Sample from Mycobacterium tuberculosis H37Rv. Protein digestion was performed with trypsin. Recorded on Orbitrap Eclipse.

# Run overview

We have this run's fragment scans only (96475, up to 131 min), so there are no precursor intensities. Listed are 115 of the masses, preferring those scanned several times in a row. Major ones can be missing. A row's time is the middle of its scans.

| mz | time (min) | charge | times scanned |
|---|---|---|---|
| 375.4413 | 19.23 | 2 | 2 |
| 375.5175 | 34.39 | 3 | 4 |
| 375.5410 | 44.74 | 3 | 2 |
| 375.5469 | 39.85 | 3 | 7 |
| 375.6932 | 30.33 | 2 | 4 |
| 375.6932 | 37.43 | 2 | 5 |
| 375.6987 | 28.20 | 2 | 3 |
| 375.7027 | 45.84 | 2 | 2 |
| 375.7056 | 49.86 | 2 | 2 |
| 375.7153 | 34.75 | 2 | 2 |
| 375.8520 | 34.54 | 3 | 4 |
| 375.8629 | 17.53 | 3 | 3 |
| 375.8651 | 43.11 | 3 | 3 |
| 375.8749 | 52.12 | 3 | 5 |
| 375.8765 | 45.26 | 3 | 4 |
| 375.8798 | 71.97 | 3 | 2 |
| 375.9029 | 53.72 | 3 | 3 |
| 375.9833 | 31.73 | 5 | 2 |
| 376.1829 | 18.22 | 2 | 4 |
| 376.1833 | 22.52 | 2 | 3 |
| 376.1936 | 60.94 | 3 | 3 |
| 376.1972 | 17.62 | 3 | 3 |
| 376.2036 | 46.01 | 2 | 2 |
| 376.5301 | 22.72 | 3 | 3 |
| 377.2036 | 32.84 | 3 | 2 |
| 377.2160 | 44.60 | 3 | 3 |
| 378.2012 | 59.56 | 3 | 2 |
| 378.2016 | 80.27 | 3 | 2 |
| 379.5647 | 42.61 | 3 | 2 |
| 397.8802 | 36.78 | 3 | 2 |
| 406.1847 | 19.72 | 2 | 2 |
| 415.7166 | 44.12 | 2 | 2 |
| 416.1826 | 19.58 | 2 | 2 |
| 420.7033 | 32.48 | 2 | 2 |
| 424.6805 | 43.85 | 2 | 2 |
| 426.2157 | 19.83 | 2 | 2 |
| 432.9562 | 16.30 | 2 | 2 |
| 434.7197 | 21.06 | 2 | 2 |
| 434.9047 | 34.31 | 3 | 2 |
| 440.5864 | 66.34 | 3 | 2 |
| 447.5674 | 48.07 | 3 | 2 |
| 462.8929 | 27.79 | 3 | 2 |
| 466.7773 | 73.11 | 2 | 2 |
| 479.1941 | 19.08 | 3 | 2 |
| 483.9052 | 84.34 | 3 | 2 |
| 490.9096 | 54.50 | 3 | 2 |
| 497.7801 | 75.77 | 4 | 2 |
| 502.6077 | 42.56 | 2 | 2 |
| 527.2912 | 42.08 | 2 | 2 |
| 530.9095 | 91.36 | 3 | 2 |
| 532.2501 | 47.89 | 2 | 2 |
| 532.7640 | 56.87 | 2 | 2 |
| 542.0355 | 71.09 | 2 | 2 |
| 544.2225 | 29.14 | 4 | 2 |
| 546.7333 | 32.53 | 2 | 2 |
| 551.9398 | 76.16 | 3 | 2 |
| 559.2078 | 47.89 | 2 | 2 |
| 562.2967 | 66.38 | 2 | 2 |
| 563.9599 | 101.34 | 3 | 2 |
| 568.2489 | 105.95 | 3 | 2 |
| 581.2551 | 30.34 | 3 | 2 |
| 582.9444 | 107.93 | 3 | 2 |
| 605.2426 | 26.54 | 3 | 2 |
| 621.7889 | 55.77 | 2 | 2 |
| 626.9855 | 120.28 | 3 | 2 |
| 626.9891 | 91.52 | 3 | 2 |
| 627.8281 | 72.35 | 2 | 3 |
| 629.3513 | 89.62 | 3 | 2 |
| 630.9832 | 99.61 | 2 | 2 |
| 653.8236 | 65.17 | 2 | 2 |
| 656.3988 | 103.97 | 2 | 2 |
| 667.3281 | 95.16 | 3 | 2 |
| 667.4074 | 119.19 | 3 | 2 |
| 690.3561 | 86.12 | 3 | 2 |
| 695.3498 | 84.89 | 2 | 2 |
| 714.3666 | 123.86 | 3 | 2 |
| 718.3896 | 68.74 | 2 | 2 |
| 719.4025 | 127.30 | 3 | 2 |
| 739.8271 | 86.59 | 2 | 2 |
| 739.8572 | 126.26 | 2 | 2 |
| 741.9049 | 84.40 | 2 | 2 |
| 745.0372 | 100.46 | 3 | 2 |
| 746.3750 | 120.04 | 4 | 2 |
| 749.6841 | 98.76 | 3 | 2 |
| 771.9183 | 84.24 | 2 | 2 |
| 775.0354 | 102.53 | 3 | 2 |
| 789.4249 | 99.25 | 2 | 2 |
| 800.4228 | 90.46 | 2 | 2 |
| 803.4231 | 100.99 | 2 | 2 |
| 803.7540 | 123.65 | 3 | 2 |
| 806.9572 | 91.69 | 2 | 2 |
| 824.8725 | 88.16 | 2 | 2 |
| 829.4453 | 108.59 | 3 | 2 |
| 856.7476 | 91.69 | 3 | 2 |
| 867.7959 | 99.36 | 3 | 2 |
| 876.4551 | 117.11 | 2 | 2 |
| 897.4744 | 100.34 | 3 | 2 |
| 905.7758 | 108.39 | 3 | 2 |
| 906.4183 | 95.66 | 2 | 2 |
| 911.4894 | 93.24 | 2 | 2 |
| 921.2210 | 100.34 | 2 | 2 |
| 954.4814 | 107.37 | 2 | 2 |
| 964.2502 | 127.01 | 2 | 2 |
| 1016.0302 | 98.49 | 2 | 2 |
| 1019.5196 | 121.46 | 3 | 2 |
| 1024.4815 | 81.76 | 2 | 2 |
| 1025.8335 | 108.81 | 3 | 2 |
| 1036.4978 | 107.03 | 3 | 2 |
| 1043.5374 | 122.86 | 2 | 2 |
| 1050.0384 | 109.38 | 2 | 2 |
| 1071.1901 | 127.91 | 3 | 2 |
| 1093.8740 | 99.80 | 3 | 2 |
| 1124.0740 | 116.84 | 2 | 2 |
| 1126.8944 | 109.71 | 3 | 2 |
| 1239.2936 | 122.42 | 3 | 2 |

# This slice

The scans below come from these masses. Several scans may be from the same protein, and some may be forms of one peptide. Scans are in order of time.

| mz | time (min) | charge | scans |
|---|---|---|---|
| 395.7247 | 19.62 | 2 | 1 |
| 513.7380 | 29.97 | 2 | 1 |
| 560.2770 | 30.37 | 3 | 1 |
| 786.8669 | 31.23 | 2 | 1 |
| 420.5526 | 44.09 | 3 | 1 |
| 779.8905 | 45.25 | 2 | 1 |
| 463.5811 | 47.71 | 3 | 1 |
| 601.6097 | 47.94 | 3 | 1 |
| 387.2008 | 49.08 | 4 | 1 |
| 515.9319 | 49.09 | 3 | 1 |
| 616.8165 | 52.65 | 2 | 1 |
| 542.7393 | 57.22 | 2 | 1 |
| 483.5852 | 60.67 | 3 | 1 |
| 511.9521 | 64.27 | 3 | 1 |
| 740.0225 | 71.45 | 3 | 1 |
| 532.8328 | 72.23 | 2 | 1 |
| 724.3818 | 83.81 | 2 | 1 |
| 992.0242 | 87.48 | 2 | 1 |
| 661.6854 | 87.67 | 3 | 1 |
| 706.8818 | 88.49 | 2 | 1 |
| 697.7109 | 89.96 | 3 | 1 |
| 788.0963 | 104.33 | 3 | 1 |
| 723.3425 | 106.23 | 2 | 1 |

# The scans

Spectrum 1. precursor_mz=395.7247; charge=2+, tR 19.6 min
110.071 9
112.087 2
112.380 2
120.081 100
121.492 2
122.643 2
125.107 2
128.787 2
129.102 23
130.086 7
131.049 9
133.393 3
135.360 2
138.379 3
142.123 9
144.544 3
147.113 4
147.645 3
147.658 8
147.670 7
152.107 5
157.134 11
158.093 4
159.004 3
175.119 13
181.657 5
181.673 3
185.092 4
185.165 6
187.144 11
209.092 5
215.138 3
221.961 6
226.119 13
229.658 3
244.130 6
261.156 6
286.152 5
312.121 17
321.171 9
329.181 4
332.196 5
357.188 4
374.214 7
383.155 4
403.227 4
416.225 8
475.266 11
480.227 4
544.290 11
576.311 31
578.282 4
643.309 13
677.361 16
Suggested sequence: LTTTAQR
Match probability: 0.99
Alternatives: none
Source protein: Probable conserved membrane protein (Rv0347, O06298)
Ion assignments: imm(R-NH3) 112.087 | y1-NH3+ 158.093 | y1+ 175.119 | a2+ 187.144 | b2+ 215.138 | y2-NH3+ 286.152 | y3-NH3+ 357.188 | y3+ 374.214 | y4+ 475.266 | y5+ 576.311 | y6+ 677.361

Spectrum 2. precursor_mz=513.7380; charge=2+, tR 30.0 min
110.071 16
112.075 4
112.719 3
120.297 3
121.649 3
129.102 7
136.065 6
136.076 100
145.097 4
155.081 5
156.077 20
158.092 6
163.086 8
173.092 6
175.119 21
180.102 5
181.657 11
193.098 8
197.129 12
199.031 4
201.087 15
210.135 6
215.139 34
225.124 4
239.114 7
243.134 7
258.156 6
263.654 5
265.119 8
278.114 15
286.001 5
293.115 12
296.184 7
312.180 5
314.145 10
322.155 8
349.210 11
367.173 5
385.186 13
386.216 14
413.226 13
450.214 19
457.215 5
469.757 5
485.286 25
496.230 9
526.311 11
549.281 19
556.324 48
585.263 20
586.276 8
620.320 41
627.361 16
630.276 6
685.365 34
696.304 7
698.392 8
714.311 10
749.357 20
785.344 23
Suggested sequence: GGYEAVQM[+15.9949]R
Match probability: 0.99
Alternatives: none
Source protein: HTH-type transcriptional repressor KstR (kstR, P96856)
Ion assignments: imm(Y) 136.076 | y1-NH3+ 158.092 | y1+ 175.119 | y2-CH4SO+ 258.156 | b3+ 278.114 | y2+ 322.155 | y3-CH4SO+ 386.216 | y3+ 450.214 | y4-CH4SO+ 485.286 | y4+ 549.281 | y5-CH4SO+ 556.324 | y5+ 620.320 | y6-CH4SO+ 685.365 | y6+ 749.357
Looks chimeric with: ELAEAEAGTH, 2+, precursor 514.24. Ions: y1+ 156.077 | b2+ 243.134 | y3+ 314.145 | y4+ 385.186 | y6+ 585.263 | y7+ 714.311 | y8+ 785.344

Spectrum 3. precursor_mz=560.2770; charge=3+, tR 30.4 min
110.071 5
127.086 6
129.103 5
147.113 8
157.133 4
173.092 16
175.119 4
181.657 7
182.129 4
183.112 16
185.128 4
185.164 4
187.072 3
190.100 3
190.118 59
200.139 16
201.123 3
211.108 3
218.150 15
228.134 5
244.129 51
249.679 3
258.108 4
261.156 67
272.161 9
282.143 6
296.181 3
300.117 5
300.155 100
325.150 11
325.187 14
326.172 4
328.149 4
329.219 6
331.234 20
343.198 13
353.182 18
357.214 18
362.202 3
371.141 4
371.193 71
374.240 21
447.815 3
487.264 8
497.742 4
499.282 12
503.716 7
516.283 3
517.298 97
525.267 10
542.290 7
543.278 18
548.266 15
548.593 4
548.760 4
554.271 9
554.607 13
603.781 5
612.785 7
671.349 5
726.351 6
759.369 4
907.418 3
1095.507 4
Suggested sequence: QVNLETGEHTAHSQK
Match probability: 0.99
Alternatives: none
Source protein: Probable conserved membrane protein (Rv0347, O06298)
Ion assignments: imm(H) 110.071 | y1-H2O+ 129.103 | y1+ 147.113 | y3-NH3++ 173.092 | a2+ 200.139 | b2-NH3+ 211.108 | b2+ 228.134 | b3-NH3+ 325.150 | y3+ 362.202 | y9++ 497.742 | y10++ 548.266 | prec-H2O+++ 554.271 | prec-NH3+++ 554.607 | y11-H2O++ 603.781 | y11++ 612.785 | y6+ 671.349 | y13++ 726.351 | y10+ 1095.507

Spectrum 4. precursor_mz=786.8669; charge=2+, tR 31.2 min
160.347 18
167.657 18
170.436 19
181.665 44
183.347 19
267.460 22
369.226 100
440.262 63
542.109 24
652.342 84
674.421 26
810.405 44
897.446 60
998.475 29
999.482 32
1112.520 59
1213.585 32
Suggested sequence: SSANTNTSSAPDAPPR
Match probability: 0.99
Alternatives: none
Source protein: HTH-type transcriptional repressor KstR (kstR, P96856)
Ion assignments: y3+ 369.226 | y4+ 440.262 | y6+ 652.342 | y8+ 810.405 | y9+ 897.446 | y10+ 998.475 | y10+ isotope 999.482 | y11+ 1112.520 | y12+ 1213.585

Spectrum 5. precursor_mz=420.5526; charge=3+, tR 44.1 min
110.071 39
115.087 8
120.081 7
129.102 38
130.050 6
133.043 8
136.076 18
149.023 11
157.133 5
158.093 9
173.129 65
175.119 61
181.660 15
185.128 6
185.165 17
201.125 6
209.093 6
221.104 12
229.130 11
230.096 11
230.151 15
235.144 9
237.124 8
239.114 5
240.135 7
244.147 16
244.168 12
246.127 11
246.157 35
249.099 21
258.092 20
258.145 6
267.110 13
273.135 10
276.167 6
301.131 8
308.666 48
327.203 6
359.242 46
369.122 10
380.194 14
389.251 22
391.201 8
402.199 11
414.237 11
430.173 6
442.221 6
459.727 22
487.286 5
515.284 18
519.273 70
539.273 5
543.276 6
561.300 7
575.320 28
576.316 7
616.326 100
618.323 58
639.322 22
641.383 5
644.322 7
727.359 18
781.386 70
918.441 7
Suggested sequence: VLEHYGGDITR
Match probability: 0.99
Alternatives: none
Source protein: Probable transmembrane alkane 1-monooxygenase AlkB (Alkane 1-hydroxylase) (Lauric acid omega-hydroxylase) (Omega-hydroxylase) (Fatty acid omega-hydroxylase) (Alkane hydroxylase-rubredoxin) (alkB, O05895)
Ion assignments: imm(H) 110.071 | imm(Y) 136.076 | y1-NH3+ 158.093 | y1+ 175.119 | a2+ 185.165 | b4++ 240.135 | y2+ 276.167 | internal LEH 380.194 | y3+ 389.251 | internal EHY 430.173 | y8++ 459.727 | y5+ 561.300 | y6+ 618.323 | y7+ 781.386 | y8+ 918.441

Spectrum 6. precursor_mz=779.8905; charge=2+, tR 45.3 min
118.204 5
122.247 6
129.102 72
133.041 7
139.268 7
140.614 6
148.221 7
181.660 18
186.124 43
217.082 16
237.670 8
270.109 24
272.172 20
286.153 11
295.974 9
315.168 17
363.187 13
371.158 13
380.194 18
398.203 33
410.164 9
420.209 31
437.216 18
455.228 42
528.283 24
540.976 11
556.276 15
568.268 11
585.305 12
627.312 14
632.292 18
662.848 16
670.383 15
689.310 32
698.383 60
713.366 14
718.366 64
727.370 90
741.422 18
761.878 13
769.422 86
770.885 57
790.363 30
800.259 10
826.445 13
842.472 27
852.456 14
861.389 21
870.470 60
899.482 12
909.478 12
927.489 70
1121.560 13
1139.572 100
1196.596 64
Suggested sequence: ERELGLATGPDGKES
Match probability: 0.99
Alternatives: none
Source protein: Large ribosomal subunit protein uL29 (rpmC, P9WHA7)
Ion assignments: internal GK 186.124 | y2-H2O+ 217.082 | internal GPD 270.109 | b2+ 286.153 | internal GKE 315.168 | y3+ 363.187 | internal TGPD 371.158 | internal PDGK 398.203 | y4+ 420.209 | b4+ 528.283 | b5-NH3+ 568.268 | b5+ 585.305 | y6+ 632.292 | b13++ 662.848 | y7+ 689.310 | b6+ 698.383 | b14-H2O++ 718.366 | b14++ 727.370 | a7+ 741.422 | b7+ 769.422 | prec-H2O++ 770.885 | y8+ 790.363 | a8+ 842.472 | b8-H2O+ 852.456 | y9+ 861.389 | b8+ 870.470 | b9-H2O+ 909.478 | b9+ 927.489 | b11-H2O+ 1121.560 | b11+ 1139.572 | b12+ 1196.596

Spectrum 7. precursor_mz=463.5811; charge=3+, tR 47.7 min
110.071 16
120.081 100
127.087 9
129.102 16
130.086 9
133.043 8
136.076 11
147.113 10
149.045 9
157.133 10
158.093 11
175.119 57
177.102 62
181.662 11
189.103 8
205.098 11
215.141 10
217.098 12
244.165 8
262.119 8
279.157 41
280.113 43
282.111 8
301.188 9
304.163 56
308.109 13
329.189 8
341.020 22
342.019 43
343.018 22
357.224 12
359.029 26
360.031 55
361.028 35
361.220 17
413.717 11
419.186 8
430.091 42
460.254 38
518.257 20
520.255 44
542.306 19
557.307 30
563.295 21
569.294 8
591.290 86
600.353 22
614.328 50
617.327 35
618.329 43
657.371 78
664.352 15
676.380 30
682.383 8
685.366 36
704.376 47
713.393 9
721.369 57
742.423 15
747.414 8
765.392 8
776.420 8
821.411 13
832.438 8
Suggested sequence: RYAEALAGPGVER
Match probability: 0.99
Alternatives: none
Source protein: Ribosomal RNA small subunit methyltransferase G (rsmG, P9WGW9)
Ion assignments: imm(Y) 136.076 | y1-NH3+ 158.093 | y1+ 175.119 | y5++ 279.157 | y2+ 304.163 | y4+ 460.254 | b4+ 520.255 | y5+ 557.307 | a5+ 563.295 | b5+ 591.290 | y6+ 614.328 | a6+ 676.380 | y7+ 685.366 | b6+ 704.376 | b8+ 832.438
Looks chimeric with: GFGGM[+15.9949]VSVR, 2+, precursor 463.23. Ions: b2+ 205.098 | b3+ 262.119 | y3+ 361.220 | y6+ 664.352 | y7+ 721.369

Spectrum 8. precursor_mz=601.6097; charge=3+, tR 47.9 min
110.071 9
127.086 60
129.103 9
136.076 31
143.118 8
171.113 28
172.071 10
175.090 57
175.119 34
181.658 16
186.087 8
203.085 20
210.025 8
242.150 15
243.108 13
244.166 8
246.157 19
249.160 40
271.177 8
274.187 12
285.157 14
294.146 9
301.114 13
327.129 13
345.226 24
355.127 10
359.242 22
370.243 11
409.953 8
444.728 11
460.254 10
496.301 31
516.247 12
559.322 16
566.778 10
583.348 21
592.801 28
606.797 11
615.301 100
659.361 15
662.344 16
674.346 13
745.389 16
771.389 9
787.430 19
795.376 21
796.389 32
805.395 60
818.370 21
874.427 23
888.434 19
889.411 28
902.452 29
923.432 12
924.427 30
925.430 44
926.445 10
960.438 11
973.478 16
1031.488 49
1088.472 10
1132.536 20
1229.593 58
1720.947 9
Suggested sequence: AMANGEPTEDQYHIAR
Match probability: 0.99
Alternatives: none
Source protein: HTH-type transcriptional repressor KstR (kstR, P96856)
Ion assignments: imm(H) 110.071 | imm(Y) 136.076 | a2+ 175.090 | y1+ 175.119 | b2+ 203.085 | internal ANG 243.108 | y2+ 246.157 | internal NGE 301.114 | y3+ 359.242 | y4+ 496.301 | y8++ 516.247 | y9++ 566.778 | y10++ 615.301 | y5+ 659.361 | y6+ 787.430 | y7+ 902.452 | y8+ 1031.488 | y9+ 1132.536 | y10+ 1229.593

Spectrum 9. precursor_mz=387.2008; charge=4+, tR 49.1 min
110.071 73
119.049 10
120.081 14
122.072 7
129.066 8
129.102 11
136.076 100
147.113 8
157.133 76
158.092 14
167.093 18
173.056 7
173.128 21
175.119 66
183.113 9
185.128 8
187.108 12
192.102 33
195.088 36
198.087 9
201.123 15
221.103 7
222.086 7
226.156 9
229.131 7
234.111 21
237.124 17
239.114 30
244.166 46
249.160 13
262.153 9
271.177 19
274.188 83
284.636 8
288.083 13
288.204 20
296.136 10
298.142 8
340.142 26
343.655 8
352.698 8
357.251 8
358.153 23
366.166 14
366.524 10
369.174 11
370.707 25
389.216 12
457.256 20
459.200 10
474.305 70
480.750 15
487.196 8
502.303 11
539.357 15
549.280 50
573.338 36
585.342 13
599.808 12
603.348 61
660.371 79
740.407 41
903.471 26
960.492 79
Suggested sequence: AIYTHGYHESVLR
Match probability: 0.99
Alternatives: none
Source protein: Methyltransferase domain-containing protein (Rv0839, I6X9X6)
Ion assignments: imm(H) 110.071 | imm(Y) 136.076 | a2+ 157.133 | y1-NH3+ 158.092 | internal HG-CO 167.093 | y1+ 175.119 | b2+ 185.128 | internal SV 187.108 | internal HG 195.088 | internal TH-H2O 221.103 | internal TH 239.114 | y2-NH3+ 271.177 | y2+ 288.204 | internal THG 296.136 | internal HGY 358.153 | y9+++ 366.524 | y6++ 370.707 | internal YTHG 459.200 | y4+ 474.305 | y8++ 480.750 | internal GYHE 487.196 | y9++ 549.280 | y5-H2O+ 585.342 | y10++ 599.808 | y5+ 603.348 | y6+ 740.407 | y7+ 903.471 | y8+ 960.492
Looks chimeric with: LSAIDVR, 2+, precursor 387.23. Ions: b2+ 201.123 | y2+ 274.188 | y3+ 389.216 | y4+ 502.303 | y5+ 573.338 | y6+ 660.371

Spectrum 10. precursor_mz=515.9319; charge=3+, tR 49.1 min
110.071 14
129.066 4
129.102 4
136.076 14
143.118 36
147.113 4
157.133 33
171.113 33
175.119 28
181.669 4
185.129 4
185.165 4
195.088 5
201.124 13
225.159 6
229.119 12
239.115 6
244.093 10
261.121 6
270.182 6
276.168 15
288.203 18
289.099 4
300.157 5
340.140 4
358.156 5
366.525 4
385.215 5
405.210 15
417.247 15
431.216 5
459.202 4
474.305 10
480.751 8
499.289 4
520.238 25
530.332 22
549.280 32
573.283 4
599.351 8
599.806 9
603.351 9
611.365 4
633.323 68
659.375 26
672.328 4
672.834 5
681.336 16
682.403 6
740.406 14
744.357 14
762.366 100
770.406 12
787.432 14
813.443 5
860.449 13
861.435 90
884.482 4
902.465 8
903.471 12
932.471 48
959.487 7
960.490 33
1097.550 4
The same neutral mass as scan 9, at another charge and at about the same time. Recurring here: that scan's y4+, y5+, y6+, y7+, y8+, y8++, y9++ and y10++.
Suggested sequence: AIYTHGYHESVLR
Match probability: 0.99
Alternatives: none
Source protein: Methyltransferase domain-containing protein (Rv0839, I6X9X6)
Ion assignments: imm(H) 110.071 | imm(Y) 136.076 | a2+ 157.133 | y1+ 175.119 | b2+ 185.129 | y2+ 288.203 | internal YTHG 459.202 | y4+ 474.305 | y8++ 480.751 | y9++ 549.280 | y10++ 599.806 | y5+ 603.351 | y11-H2O++ 672.328 | y11-H2O++ isotope 672.834 | y11++ 681.336 | y6+ 740.406 | y7+ 903.471 | y8+ 960.490 | y9+ 1097.550
Looks chimeric with: VAVELDETR, 2+, precursor 516.27. Ions: b2+ 171.113 | b3+ 270.182 | y2+ 276.168 | y3+ 405.210 | y4+ 520.238 | y5+ 633.323 | y6+ 762.366 | y7+ 861.435 | y8+ 932.471

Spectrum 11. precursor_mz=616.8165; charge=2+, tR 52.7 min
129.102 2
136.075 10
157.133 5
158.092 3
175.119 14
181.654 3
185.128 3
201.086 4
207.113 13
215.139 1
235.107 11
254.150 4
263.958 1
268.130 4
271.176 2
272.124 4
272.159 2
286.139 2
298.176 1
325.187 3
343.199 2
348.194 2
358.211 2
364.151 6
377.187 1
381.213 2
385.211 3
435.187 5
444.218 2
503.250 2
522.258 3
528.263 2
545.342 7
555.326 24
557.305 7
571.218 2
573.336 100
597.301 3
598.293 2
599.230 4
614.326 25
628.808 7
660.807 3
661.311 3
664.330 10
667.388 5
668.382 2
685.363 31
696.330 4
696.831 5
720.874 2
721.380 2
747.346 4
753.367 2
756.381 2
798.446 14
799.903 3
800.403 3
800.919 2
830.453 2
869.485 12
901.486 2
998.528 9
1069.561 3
Relative to scan 7, the neutral mass is about 156.10 Da lighter. The peaks in common include scan 7's y1+, y5+, y6+ and y7+. Moved by the same mass: that scan's b4+ to 364.151 (b3+ here), b5+ to 435.187 (b4+ here).
Suggested sequence: YAEALAGPGVER
Match probability: 0.99
Alternatives: none
Source protein: Ribosomal RNA small subunit methyltransferase G (rsmG, P9WGW9)
Ion assignments: imm(Y) 136.075 | y1-NH3+ 158.092 | y1+ 175.119 | a2+ 207.113 | b2+ 235.107 | internal PGV 254.150 | internal GVE-H2O 268.130 | internal AEA 272.124 | internal GVE 286.139 | b3+ 364.151 | internal AEAL 385.211 | b4+ 435.187 | y5+ 557.305 | y6-NH3+ 597.301 | y6+ 614.326 | y7+ 685.363 | y8+ 798.446 | y9+ 869.485 | y10+ 998.528 | y11+ 1069.561

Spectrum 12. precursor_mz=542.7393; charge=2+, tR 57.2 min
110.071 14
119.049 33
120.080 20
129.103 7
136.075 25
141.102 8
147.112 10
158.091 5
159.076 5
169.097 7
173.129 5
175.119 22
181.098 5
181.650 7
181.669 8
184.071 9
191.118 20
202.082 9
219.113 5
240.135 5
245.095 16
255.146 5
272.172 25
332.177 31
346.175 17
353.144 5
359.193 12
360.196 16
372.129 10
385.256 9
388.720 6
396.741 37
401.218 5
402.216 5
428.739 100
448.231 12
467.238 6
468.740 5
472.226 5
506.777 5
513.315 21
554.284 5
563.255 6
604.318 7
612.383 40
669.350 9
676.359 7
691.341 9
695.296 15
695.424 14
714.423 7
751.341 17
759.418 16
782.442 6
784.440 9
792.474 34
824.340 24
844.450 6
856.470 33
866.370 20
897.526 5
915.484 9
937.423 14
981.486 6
Suggested sequence: AFDSTDWSR
Match probability: 0.90
Alternatives: none
Source protein: Probable aldehyde dehydrogenase NAD dependent AldA (Aldehyde dehydrogenase [NAD+]) (aldA, I6X9R9)
Ion assignments: imm(F) 120.080 | y1-NH3+ 158.091 | y1+ 175.119 | a2+ 191.118 | b2+ 219.113 | y3+ 448.231 | y4+ 563.255 | y6+ 751.341 | y7+ 866.370
Looks chimeric with: NDPM[+15.9949]VQIPR, 2+, precursor 543.27. Ions: y2+ 272.172 | y3+ 385.256 | y4+ 513.315 | y5+ 612.383 | y6+ 759.418 | y7+ 856.470

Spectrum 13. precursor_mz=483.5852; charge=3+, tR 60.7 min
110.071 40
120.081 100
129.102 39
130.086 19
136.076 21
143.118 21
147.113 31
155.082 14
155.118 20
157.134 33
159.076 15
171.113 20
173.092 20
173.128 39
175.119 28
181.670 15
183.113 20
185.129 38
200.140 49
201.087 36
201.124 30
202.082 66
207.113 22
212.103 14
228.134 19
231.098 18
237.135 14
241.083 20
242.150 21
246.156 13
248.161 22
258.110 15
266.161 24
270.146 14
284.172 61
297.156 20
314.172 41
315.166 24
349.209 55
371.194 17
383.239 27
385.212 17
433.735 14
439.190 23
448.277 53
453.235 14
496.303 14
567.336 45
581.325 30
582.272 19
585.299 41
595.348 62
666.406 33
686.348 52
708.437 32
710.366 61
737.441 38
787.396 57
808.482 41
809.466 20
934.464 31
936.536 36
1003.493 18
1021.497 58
Suggested sequence: LSNISFTTSDVHK
Match probability: 0.99
Alternatives: none
Source protein: Methyltransferase domain-containing protein (Rv0839, I6X9X6)
Ion assignments: imm(H) 110.071 | imm(F) 120.081 | y1-H2O+ 129.102 | y1-NH3+ 130.086 | y1+ 147.113 | a2+ 173.128 | b2-H2O+ 183.113 | b2+ 201.124 | y2-H2O+ 266.161 | y2+ 284.172 | b3-H2O+ 297.156 | b3+ 315.166 | y3+ 383.239 | y5+ 585.299 | y6+ 686.348 | y7+ 787.396 | y8+ 934.464 | y9-H2O+ 1003.493 | y9+ 1021.497
Looks chimeric with: IAEAEGAAAVALHAR, 3+, precursor 483.93. Ions: y1+ 175.119 | b2+ 185.129 | y2+ 246.156 | b3+ 314.172 | y4+ 496.303 | y5+ 567.336 | y6+ 666.406 | y7+ 737.441 | y8+ 808.482 | y10+ 936.536

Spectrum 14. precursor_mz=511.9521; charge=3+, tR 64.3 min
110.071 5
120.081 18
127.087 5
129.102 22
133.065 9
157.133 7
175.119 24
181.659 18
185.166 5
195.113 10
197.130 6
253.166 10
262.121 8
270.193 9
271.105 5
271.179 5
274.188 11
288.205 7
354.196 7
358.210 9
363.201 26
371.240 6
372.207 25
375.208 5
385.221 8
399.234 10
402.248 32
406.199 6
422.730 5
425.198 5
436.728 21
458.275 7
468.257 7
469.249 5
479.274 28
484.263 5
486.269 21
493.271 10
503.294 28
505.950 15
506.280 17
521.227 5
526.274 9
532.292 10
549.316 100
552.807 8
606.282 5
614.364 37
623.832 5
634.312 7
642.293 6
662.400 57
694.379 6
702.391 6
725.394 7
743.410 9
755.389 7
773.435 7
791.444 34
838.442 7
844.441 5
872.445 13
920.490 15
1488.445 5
Suggested sequence: LRESKEELFNLR
Match probability: 0.99
Alternatives: none
Source protein: Large ribosomal subunit protein uL29 (rpmC, P9WHA7)
Ion assignments: imm(F) 120.081 | b2-NH3++ 127.087 | y1+ 175.119 | b2-NH3+ 253.166 | internal FN 262.121 | b2+ 270.193 | y2-NH3+ 271.179 | y2+ 288.205 | b6-H2O++ 363.201 | a3+ 371.240 | b6++ 372.207 | y3-NH3+ 385.221 | b3+ 399.234 | y3+ 402.248 | b7++ 436.728 | a4+ 458.275 | b4-H2O+ 468.257 | b8-H2O++ 484.263 | b4+ 486.269 | b8++ 493.271 | prec-H2O+++ 505.950 | prec-NH3+++ 506.280 | y4-NH3+ 532.292 | y4+ 549.316 | b5+ 614.364 | b10++ 623.832 | y5+ 662.400 | b6-H2O+ 725.394 | b6+ 743.410 | y6-H2O+ 773.435 | y6+ 791.444 | b7+ 872.445 | y7+ 920.490

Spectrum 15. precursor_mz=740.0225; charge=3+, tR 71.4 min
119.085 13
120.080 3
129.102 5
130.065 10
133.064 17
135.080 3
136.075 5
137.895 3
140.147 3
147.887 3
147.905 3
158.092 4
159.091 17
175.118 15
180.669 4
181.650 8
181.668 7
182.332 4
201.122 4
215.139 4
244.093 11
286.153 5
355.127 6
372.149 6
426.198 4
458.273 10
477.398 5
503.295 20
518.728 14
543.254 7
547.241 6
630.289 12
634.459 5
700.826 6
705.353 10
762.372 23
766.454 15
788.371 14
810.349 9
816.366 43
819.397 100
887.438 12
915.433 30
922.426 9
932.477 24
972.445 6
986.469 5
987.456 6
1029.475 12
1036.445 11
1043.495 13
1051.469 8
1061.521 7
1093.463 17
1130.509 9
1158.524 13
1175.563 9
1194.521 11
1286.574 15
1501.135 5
Suggested sequence: GRAEESWVQDQLGGSDAAVSR
Match probability: 0.99
Alternatives: none
Source protein: Ribosomal RNA small subunit methyltransferase G (rsmG, P9WGW9)
Ion assignments: y1-NH3+ 158.092 | imm(W) 159.091 | y1+ 175.118 | internal QD 244.093 | internal WV 286.153 | internal QDQ 372.149 | y5+ 503.295 | b5+ 543.254 | b6+ 630.289 | y7+ 705.353 | y8+ 762.372 | a7+ 788.371 | b7+ 816.366 | y9+ 819.397 | a8+ 887.438 | b8+ 915.433 | y10+ 932.477 | b9+ 1043.495 | b10+ 1158.524 | y12+ 1175.563 | b11+ 1286.574

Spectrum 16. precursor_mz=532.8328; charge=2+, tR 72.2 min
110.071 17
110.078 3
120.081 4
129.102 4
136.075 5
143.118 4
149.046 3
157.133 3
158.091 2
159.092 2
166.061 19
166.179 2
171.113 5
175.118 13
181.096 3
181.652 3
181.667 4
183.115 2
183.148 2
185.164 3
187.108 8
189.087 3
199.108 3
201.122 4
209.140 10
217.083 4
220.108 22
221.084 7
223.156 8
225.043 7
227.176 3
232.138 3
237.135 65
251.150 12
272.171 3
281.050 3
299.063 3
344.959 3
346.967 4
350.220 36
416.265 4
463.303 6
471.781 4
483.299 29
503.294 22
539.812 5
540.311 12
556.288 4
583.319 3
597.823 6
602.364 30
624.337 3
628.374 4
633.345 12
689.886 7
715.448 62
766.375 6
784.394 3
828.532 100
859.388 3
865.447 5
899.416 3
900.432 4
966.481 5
Suggested sequence: VHLLVSALGR
Match probability: 0.99
Alternatives: none
Source protein: HTH-type transcriptional repressor KstR (kstR, P96856)
Ion assignments: imm(H) 110.071 | internal LG-CO 143.118 | y1-NH3+ 158.091 | internal LG 171.113 | y1+ 175.118 | internal VS 187.108 | a2+ 209.140 | internal HL-CO 223.156 | internal LL 227.176 | y2+ 232.138 | b2+ 237.135 | internal HL 251.150 | b3+ 350.220 | y4+ 416.265 | b4+ 463.303 | y9++ 483.299 | y5+ 503.294 | y6+ 602.364 | y7+ 715.448 | y8+ 828.532

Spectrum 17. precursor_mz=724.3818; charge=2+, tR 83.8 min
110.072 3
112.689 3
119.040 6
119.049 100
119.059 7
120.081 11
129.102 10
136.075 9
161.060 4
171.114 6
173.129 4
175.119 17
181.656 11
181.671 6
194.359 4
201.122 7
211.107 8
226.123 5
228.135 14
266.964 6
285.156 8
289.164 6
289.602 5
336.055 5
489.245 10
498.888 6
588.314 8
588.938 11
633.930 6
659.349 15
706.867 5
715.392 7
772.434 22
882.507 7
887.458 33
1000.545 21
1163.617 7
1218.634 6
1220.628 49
Suggested sequence: VQGYLDLAVAEGGR
Match probability: 0.99
Alternatives: none
Source protein: Probable aldehyde dehydrogenase NAD dependent AldA (Aldehyde dehydrogenase [NAD+]) (aldA, I6X9R9)
Ion assignments: imm(Y) 136.075 | internal AV 171.114 | y1+ 175.119 | b2-NH3+ 211.107 | b2+ 228.135 | b3+ 285.156 | y3+ 289.164 | y5+ 489.245 | y6+ 588.314 | y7+ 659.349 | y8+ 772.434 | y9+ 887.458 | y10+ 1000.545 | y11+ 1163.617 | y12+ 1220.628

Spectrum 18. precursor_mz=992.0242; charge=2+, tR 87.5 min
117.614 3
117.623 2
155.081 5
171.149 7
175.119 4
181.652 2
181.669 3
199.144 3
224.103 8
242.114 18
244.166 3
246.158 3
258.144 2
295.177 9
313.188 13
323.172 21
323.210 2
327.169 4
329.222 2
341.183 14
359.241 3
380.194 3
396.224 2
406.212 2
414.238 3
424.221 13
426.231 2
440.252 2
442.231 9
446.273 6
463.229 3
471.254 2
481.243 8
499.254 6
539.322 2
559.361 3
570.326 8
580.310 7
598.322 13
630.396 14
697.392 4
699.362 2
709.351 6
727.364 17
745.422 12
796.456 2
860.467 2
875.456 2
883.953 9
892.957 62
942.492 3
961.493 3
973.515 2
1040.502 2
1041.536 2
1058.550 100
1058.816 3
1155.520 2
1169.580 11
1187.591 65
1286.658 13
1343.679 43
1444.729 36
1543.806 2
Suggested sequence: VVPGSVTGVEPTDDALSLAR
Match probability: 0.99
Alternatives: none
Source protein: Methyltransferase domain-containing protein (Rv0839, I6X9X6)
Ion assignments: internal PG 155.081 | a2+ 171.149 | y1+ 175.119 | b2+ 199.144 | internal PGS-H2O 224.103 | internal PGS 242.114 | y2+ 246.158 | internal VTG 258.144 | internal VPGS 341.183 | y3+ 359.241 | b5+ 440.252 | internal PGSVT 442.231 | y4+ 446.273 | internal PGSVTG 499.254 | b6+ 539.322 | y5+ 559.361 | y6+ 630.396 | b8+ 697.392 | y7+ 745.422 | b9+ 796.456 | y18-H2O++ 883.953 | y18++ 892.957 | y19++ 942.492 | y9+ 961.493 | y10-NH3+ 1041.536 | y10+ 1058.550 | y11-H2O+ 1169.580 | y11+ 1187.591 | y12+ 1286.658 | y13+ 1343.679 | y14+ 1444.729 | y15+ 1543.806

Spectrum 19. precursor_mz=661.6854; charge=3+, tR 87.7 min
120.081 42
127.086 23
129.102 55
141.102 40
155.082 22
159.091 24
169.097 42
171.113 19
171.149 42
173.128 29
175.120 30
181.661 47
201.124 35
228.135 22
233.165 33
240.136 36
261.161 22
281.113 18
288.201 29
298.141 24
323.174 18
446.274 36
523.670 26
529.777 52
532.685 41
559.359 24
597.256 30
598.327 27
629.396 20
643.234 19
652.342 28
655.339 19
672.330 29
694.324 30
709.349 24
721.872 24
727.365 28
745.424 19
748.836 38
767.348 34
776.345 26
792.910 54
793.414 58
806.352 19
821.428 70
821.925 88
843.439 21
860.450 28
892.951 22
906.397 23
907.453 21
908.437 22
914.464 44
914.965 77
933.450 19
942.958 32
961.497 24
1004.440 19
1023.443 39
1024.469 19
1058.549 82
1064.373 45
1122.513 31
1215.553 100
The same neutral mass as scan 18, in a different charge state and at about the same time. Shared peaks include scan 18's y1+, y4+, y5+, y7+, y9+, y10+ and y18++.
Suggested sequence: VVPGSVTGVEPTDDALSLAR
Match probability: 0.90
Alternatives: none
Source protein: Methyltransferase domain-containing protein (Rv0839, I6X9X6)
Ion assignments: a2+ 171.149 | y1+ 175.120 | y4+ 446.274 | y10++ 529.777 | y5+ 559.359 | y7+ 745.424 | y8+ 860.450 | y18++ 892.951 | y9+ 961.497 | y10+ 1058.549

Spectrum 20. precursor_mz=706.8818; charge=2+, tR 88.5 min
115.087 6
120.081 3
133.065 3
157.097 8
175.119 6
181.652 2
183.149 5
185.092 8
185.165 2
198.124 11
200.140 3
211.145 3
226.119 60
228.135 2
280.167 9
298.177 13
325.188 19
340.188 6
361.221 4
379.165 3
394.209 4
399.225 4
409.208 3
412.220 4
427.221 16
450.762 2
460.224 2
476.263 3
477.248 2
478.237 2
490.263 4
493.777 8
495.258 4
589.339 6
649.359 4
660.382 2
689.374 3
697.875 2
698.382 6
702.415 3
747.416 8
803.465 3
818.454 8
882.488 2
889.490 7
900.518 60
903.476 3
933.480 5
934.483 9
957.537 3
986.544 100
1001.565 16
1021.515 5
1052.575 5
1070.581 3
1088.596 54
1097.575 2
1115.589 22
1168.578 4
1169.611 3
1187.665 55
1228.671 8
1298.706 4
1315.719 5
Suggested sequence: SPIEPAASAIFGPR
Match probability: 0.99
Alternatives: none
Source protein: Ribosomal RNA small subunit methyltransferase G (rsmG, P9WGW9)
Ion assignments: imm(F) 120.081 | a2+ 157.097 | y1+ 175.119 | b2+ 185.092 | b3-H2O+ 280.167 | b3+ 298.177 | internal PIE 340.188 | a4+ 399.225 | b4-H2O+ 409.208 | b4+ 427.221 | y4+ 476.263 | y10++ 493.777 | y6+ 660.382 | prec-H2O++ 697.875 | y7+ 747.416 | y8+ 818.454 | y9+ 889.490 | y10+ 986.544 | y11-H2O+ 1097.575 | y11+ 1115.589 | y12+ 1228.671

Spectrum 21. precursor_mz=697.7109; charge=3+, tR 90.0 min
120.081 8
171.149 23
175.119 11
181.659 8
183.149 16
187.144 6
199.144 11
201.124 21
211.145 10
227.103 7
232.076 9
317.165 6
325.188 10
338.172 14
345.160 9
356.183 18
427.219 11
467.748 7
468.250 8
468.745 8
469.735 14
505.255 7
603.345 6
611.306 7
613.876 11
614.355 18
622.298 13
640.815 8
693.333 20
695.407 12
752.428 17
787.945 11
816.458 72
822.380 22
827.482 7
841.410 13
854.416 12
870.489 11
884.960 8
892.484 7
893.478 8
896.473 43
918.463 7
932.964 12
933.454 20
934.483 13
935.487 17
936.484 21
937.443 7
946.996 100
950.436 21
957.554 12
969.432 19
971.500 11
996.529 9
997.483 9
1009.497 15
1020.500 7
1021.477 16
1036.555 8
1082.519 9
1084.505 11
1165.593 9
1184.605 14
Suggested sequence: VVTC[+57.0215]GANYLRPPATVVFAR
Match probability: 0.99
Alternatives: none
Source protein: Ribosomal RNA small subunit methyltransferase G (rsmG, P9WGW9)
Ion assignments: imm(F) 120.081 | a2+ 171.149 | y1+ 175.119 | b2+ 199.144 | y11++ 613.876 | y12++ 695.407 | y13++ 752.428 | y14++ 787.945 | y15++ 816.458 | y16++ 896.473 | y17++ 946.996 | y9+ 957.554 | y18++ 996.529

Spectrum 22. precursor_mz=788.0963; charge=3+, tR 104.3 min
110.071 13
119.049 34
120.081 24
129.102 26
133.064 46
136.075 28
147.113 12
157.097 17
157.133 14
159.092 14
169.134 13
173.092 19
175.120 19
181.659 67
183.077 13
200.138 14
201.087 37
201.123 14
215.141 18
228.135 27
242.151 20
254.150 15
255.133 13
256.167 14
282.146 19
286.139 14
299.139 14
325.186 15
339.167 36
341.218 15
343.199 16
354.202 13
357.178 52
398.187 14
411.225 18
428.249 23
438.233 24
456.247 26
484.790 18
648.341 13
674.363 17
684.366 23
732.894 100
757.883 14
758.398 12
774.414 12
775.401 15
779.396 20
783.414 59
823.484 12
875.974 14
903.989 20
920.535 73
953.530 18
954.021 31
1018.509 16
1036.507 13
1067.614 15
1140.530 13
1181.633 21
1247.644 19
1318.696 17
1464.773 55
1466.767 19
Suggested sequence: EAVGVVGAITPWNFPHQINLAK picked at isotope +1
Match probability: 0.99
Alternatives: none
Source protein: Probable aldehyde dehydrogenase NAD dependent AldA (Aldehyde dehydrogenase [NAD+]) (aldA, I6X9R9)
Ion assignments: imm(H) 110.071 | imm(F) 120.081 | y1-H2O+ 129.102 | y1+ 147.113 | internal VG 157.097 | imm(W) 159.092 | a2+ 173.092 | b2-H2O+ 183.077 | y2-H2O+ 200.138 | b2+ 201.087 | y2-NH3+ 201.123 | internal IT 215.141 | internal IN 228.135 | internal QI 242.151 | internal VGV 256.167 | b3-H2O+ 282.146 | b4-H2O+ 339.167 | internal INL 341.218 | internal GAIT 343.199 | b4+ 357.178 | y4-NH3+ 428.249 | b5-H2O+ 438.233 | b5+ 456.247 | y11++ 684.366 | y12++ 732.894 | y13-H2O++ 774.414 | y13++ 783.414 | y7+ 823.484 | y16++ 903.989 | y8+ 920.535 | y17++ 953.530 | y9+ 1067.614 | y10+ 1181.633 | y12+ 1464.773

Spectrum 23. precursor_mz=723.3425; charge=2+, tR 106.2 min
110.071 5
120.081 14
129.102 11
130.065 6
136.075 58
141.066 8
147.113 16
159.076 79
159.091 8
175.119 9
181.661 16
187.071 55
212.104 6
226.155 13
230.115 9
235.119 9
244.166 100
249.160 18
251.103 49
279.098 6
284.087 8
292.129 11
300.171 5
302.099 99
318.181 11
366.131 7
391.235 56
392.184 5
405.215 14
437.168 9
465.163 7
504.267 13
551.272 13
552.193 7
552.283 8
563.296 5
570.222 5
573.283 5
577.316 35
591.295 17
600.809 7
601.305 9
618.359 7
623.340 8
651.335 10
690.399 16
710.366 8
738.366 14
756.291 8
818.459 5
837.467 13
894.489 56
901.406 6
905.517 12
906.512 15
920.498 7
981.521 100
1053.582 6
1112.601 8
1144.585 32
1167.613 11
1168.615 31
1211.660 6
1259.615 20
Suggested sequence: DADYSGFIWFPK
Match probability: 0.99
Alternatives: none
Source protein: Methyltransferase domain-containing protein (Rv0839, I6X9X6)
Ion assignments: imm(F) 120.081 | y1-H2O+ 129.102 | imm(Y) 136.075 | y1+ 147.113 | a2+ 159.076 | imm(W) 159.091 | b2+ 187.071 | y2-H2O+ 226.155 | y2+ 244.166 | internal YS 251.103 | internal DY 279.098 | b3-H2O+ 284.087 | internal SGF 292.129 | internal IW 300.171 | b3+ 302.099 | internal GFI 318.181 | internal DYS 366.131 | y3+ 391.235 | internal SGFI 405.215 | a4+ 437.168 | b4+ 465.163 | b5+ 552.193 | y4+ 577.316 | y5+ 690.399 | b7+ 756.291 | y6+ 837.467 | y7+ 894.489 | y8+ 981.521 | y9+ 1144.585 | y10+ 1259.615

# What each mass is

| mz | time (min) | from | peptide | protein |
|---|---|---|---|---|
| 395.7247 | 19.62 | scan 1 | LTTTAQR | Probable conserved membrane protein (O06298) |
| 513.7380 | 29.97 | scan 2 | GGYEAVQM[+15.9949]R | kstR |
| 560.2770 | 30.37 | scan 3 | QVNLETGEHTAHSQK | Probable conserved membrane protein (O06298) |
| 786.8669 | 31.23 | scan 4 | SSANTNTSSAPDAPPR | kstR |
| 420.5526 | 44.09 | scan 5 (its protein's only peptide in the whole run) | VLEHYGGDITR | alkB (rests on one peptide) |
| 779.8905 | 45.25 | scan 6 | ERELGLATGPDGKES | rpmC |
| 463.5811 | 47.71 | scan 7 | RYAEALAGPGVER | rsmG |
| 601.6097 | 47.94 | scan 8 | AMANGEPTEDQYHIAR | kstR |
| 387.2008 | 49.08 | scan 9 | AIYTHGYHESVLR | Methyltransferase domain-containing protein (I6X9X6) |
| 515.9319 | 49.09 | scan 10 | AIYTHGYHESVLR | Methyltransferase domain-containing protein (I6X9X6) |
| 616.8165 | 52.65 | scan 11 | YAEALAGPGVER | rsmG |
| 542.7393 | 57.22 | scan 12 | AFDSTDWSR | aldA |
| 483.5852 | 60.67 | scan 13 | LSNISFTTSDVHK | Methyltransferase domain-containing protein (I6X9X6) |
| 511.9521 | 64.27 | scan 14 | LRESKEELFNLR | rpmC |
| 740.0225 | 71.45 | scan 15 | GRAEESWVQDQLGGSDAAVSR | rsmG |
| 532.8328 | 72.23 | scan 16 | VHLLVSALGR | kstR |
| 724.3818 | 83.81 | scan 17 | VQGYLDLAVAEGGR | aldA |
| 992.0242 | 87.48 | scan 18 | VVPGSVTGVEPTDDALSLAR | Methyltransferase domain-containing protein (I6X9X6) |
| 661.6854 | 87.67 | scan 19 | VVPGSVTGVEPTDDALSLAR | Methyltransferase domain-containing protein (I6X9X6) |
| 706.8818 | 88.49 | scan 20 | SPIEPAASAIFGPR | rsmG |
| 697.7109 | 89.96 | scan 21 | VVTC[+57.0215]GANYLRPPATVVFAR | rsmG |
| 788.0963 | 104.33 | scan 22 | EAVGVVGAITPWNFPHQINLAK picked at isotope +1 | aldA |
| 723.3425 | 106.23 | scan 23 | DADYSGFIWFPK | Methyltransferase domain-containing protein (I6X9X6) |

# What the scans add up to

- Scans 1 and 3: 2 peptides of Probable conserved membrane protein (Rv0347, O06298). These scans cover residues 114-128 and 220-226 of its 328 residues.
- Scans 2, 4, 8 and 16: 4 peptides of HTH-type transcriptional repressor KstR (kstR, P96856). These scans cover residues 2-17, 53-61, 82-91 and 164-179 of its 220 residues.
- Scans 6 and 14: 2 peptides of Large ribosomal subunit protein uL29 (rpmC, P9WHA7). These scans cover residues 22-33 and 63-77 of its 77 residues.
- Scans 7, 11, 15, 20 and 21: 5 peptides of Ribosomal RNA small subunit methyltransferase G (rsmG, P9WGW9). These scans cover residues 2-15, 21-33, 117-137 and 188-206 of its 224 residues.
- Scans 9, 10, 13, 18, 19 and 23: 4 peptides of Methyltransferase domain-containing protein (Rv0839, I6X9X6). These scans cover residues 7-19, 61-80, 88-100 and 144-155 of its 270 residues.
- Scans 12, 17 and 22: 3 peptides of Probable aldehyde dehydrogenase NAD dependent AldA (Aldehyde dehydrogenase [NAD+]) (aldA, I6X9R9). These scans cover residues 57-65, 148-169 and 344-357 of its 489 residues.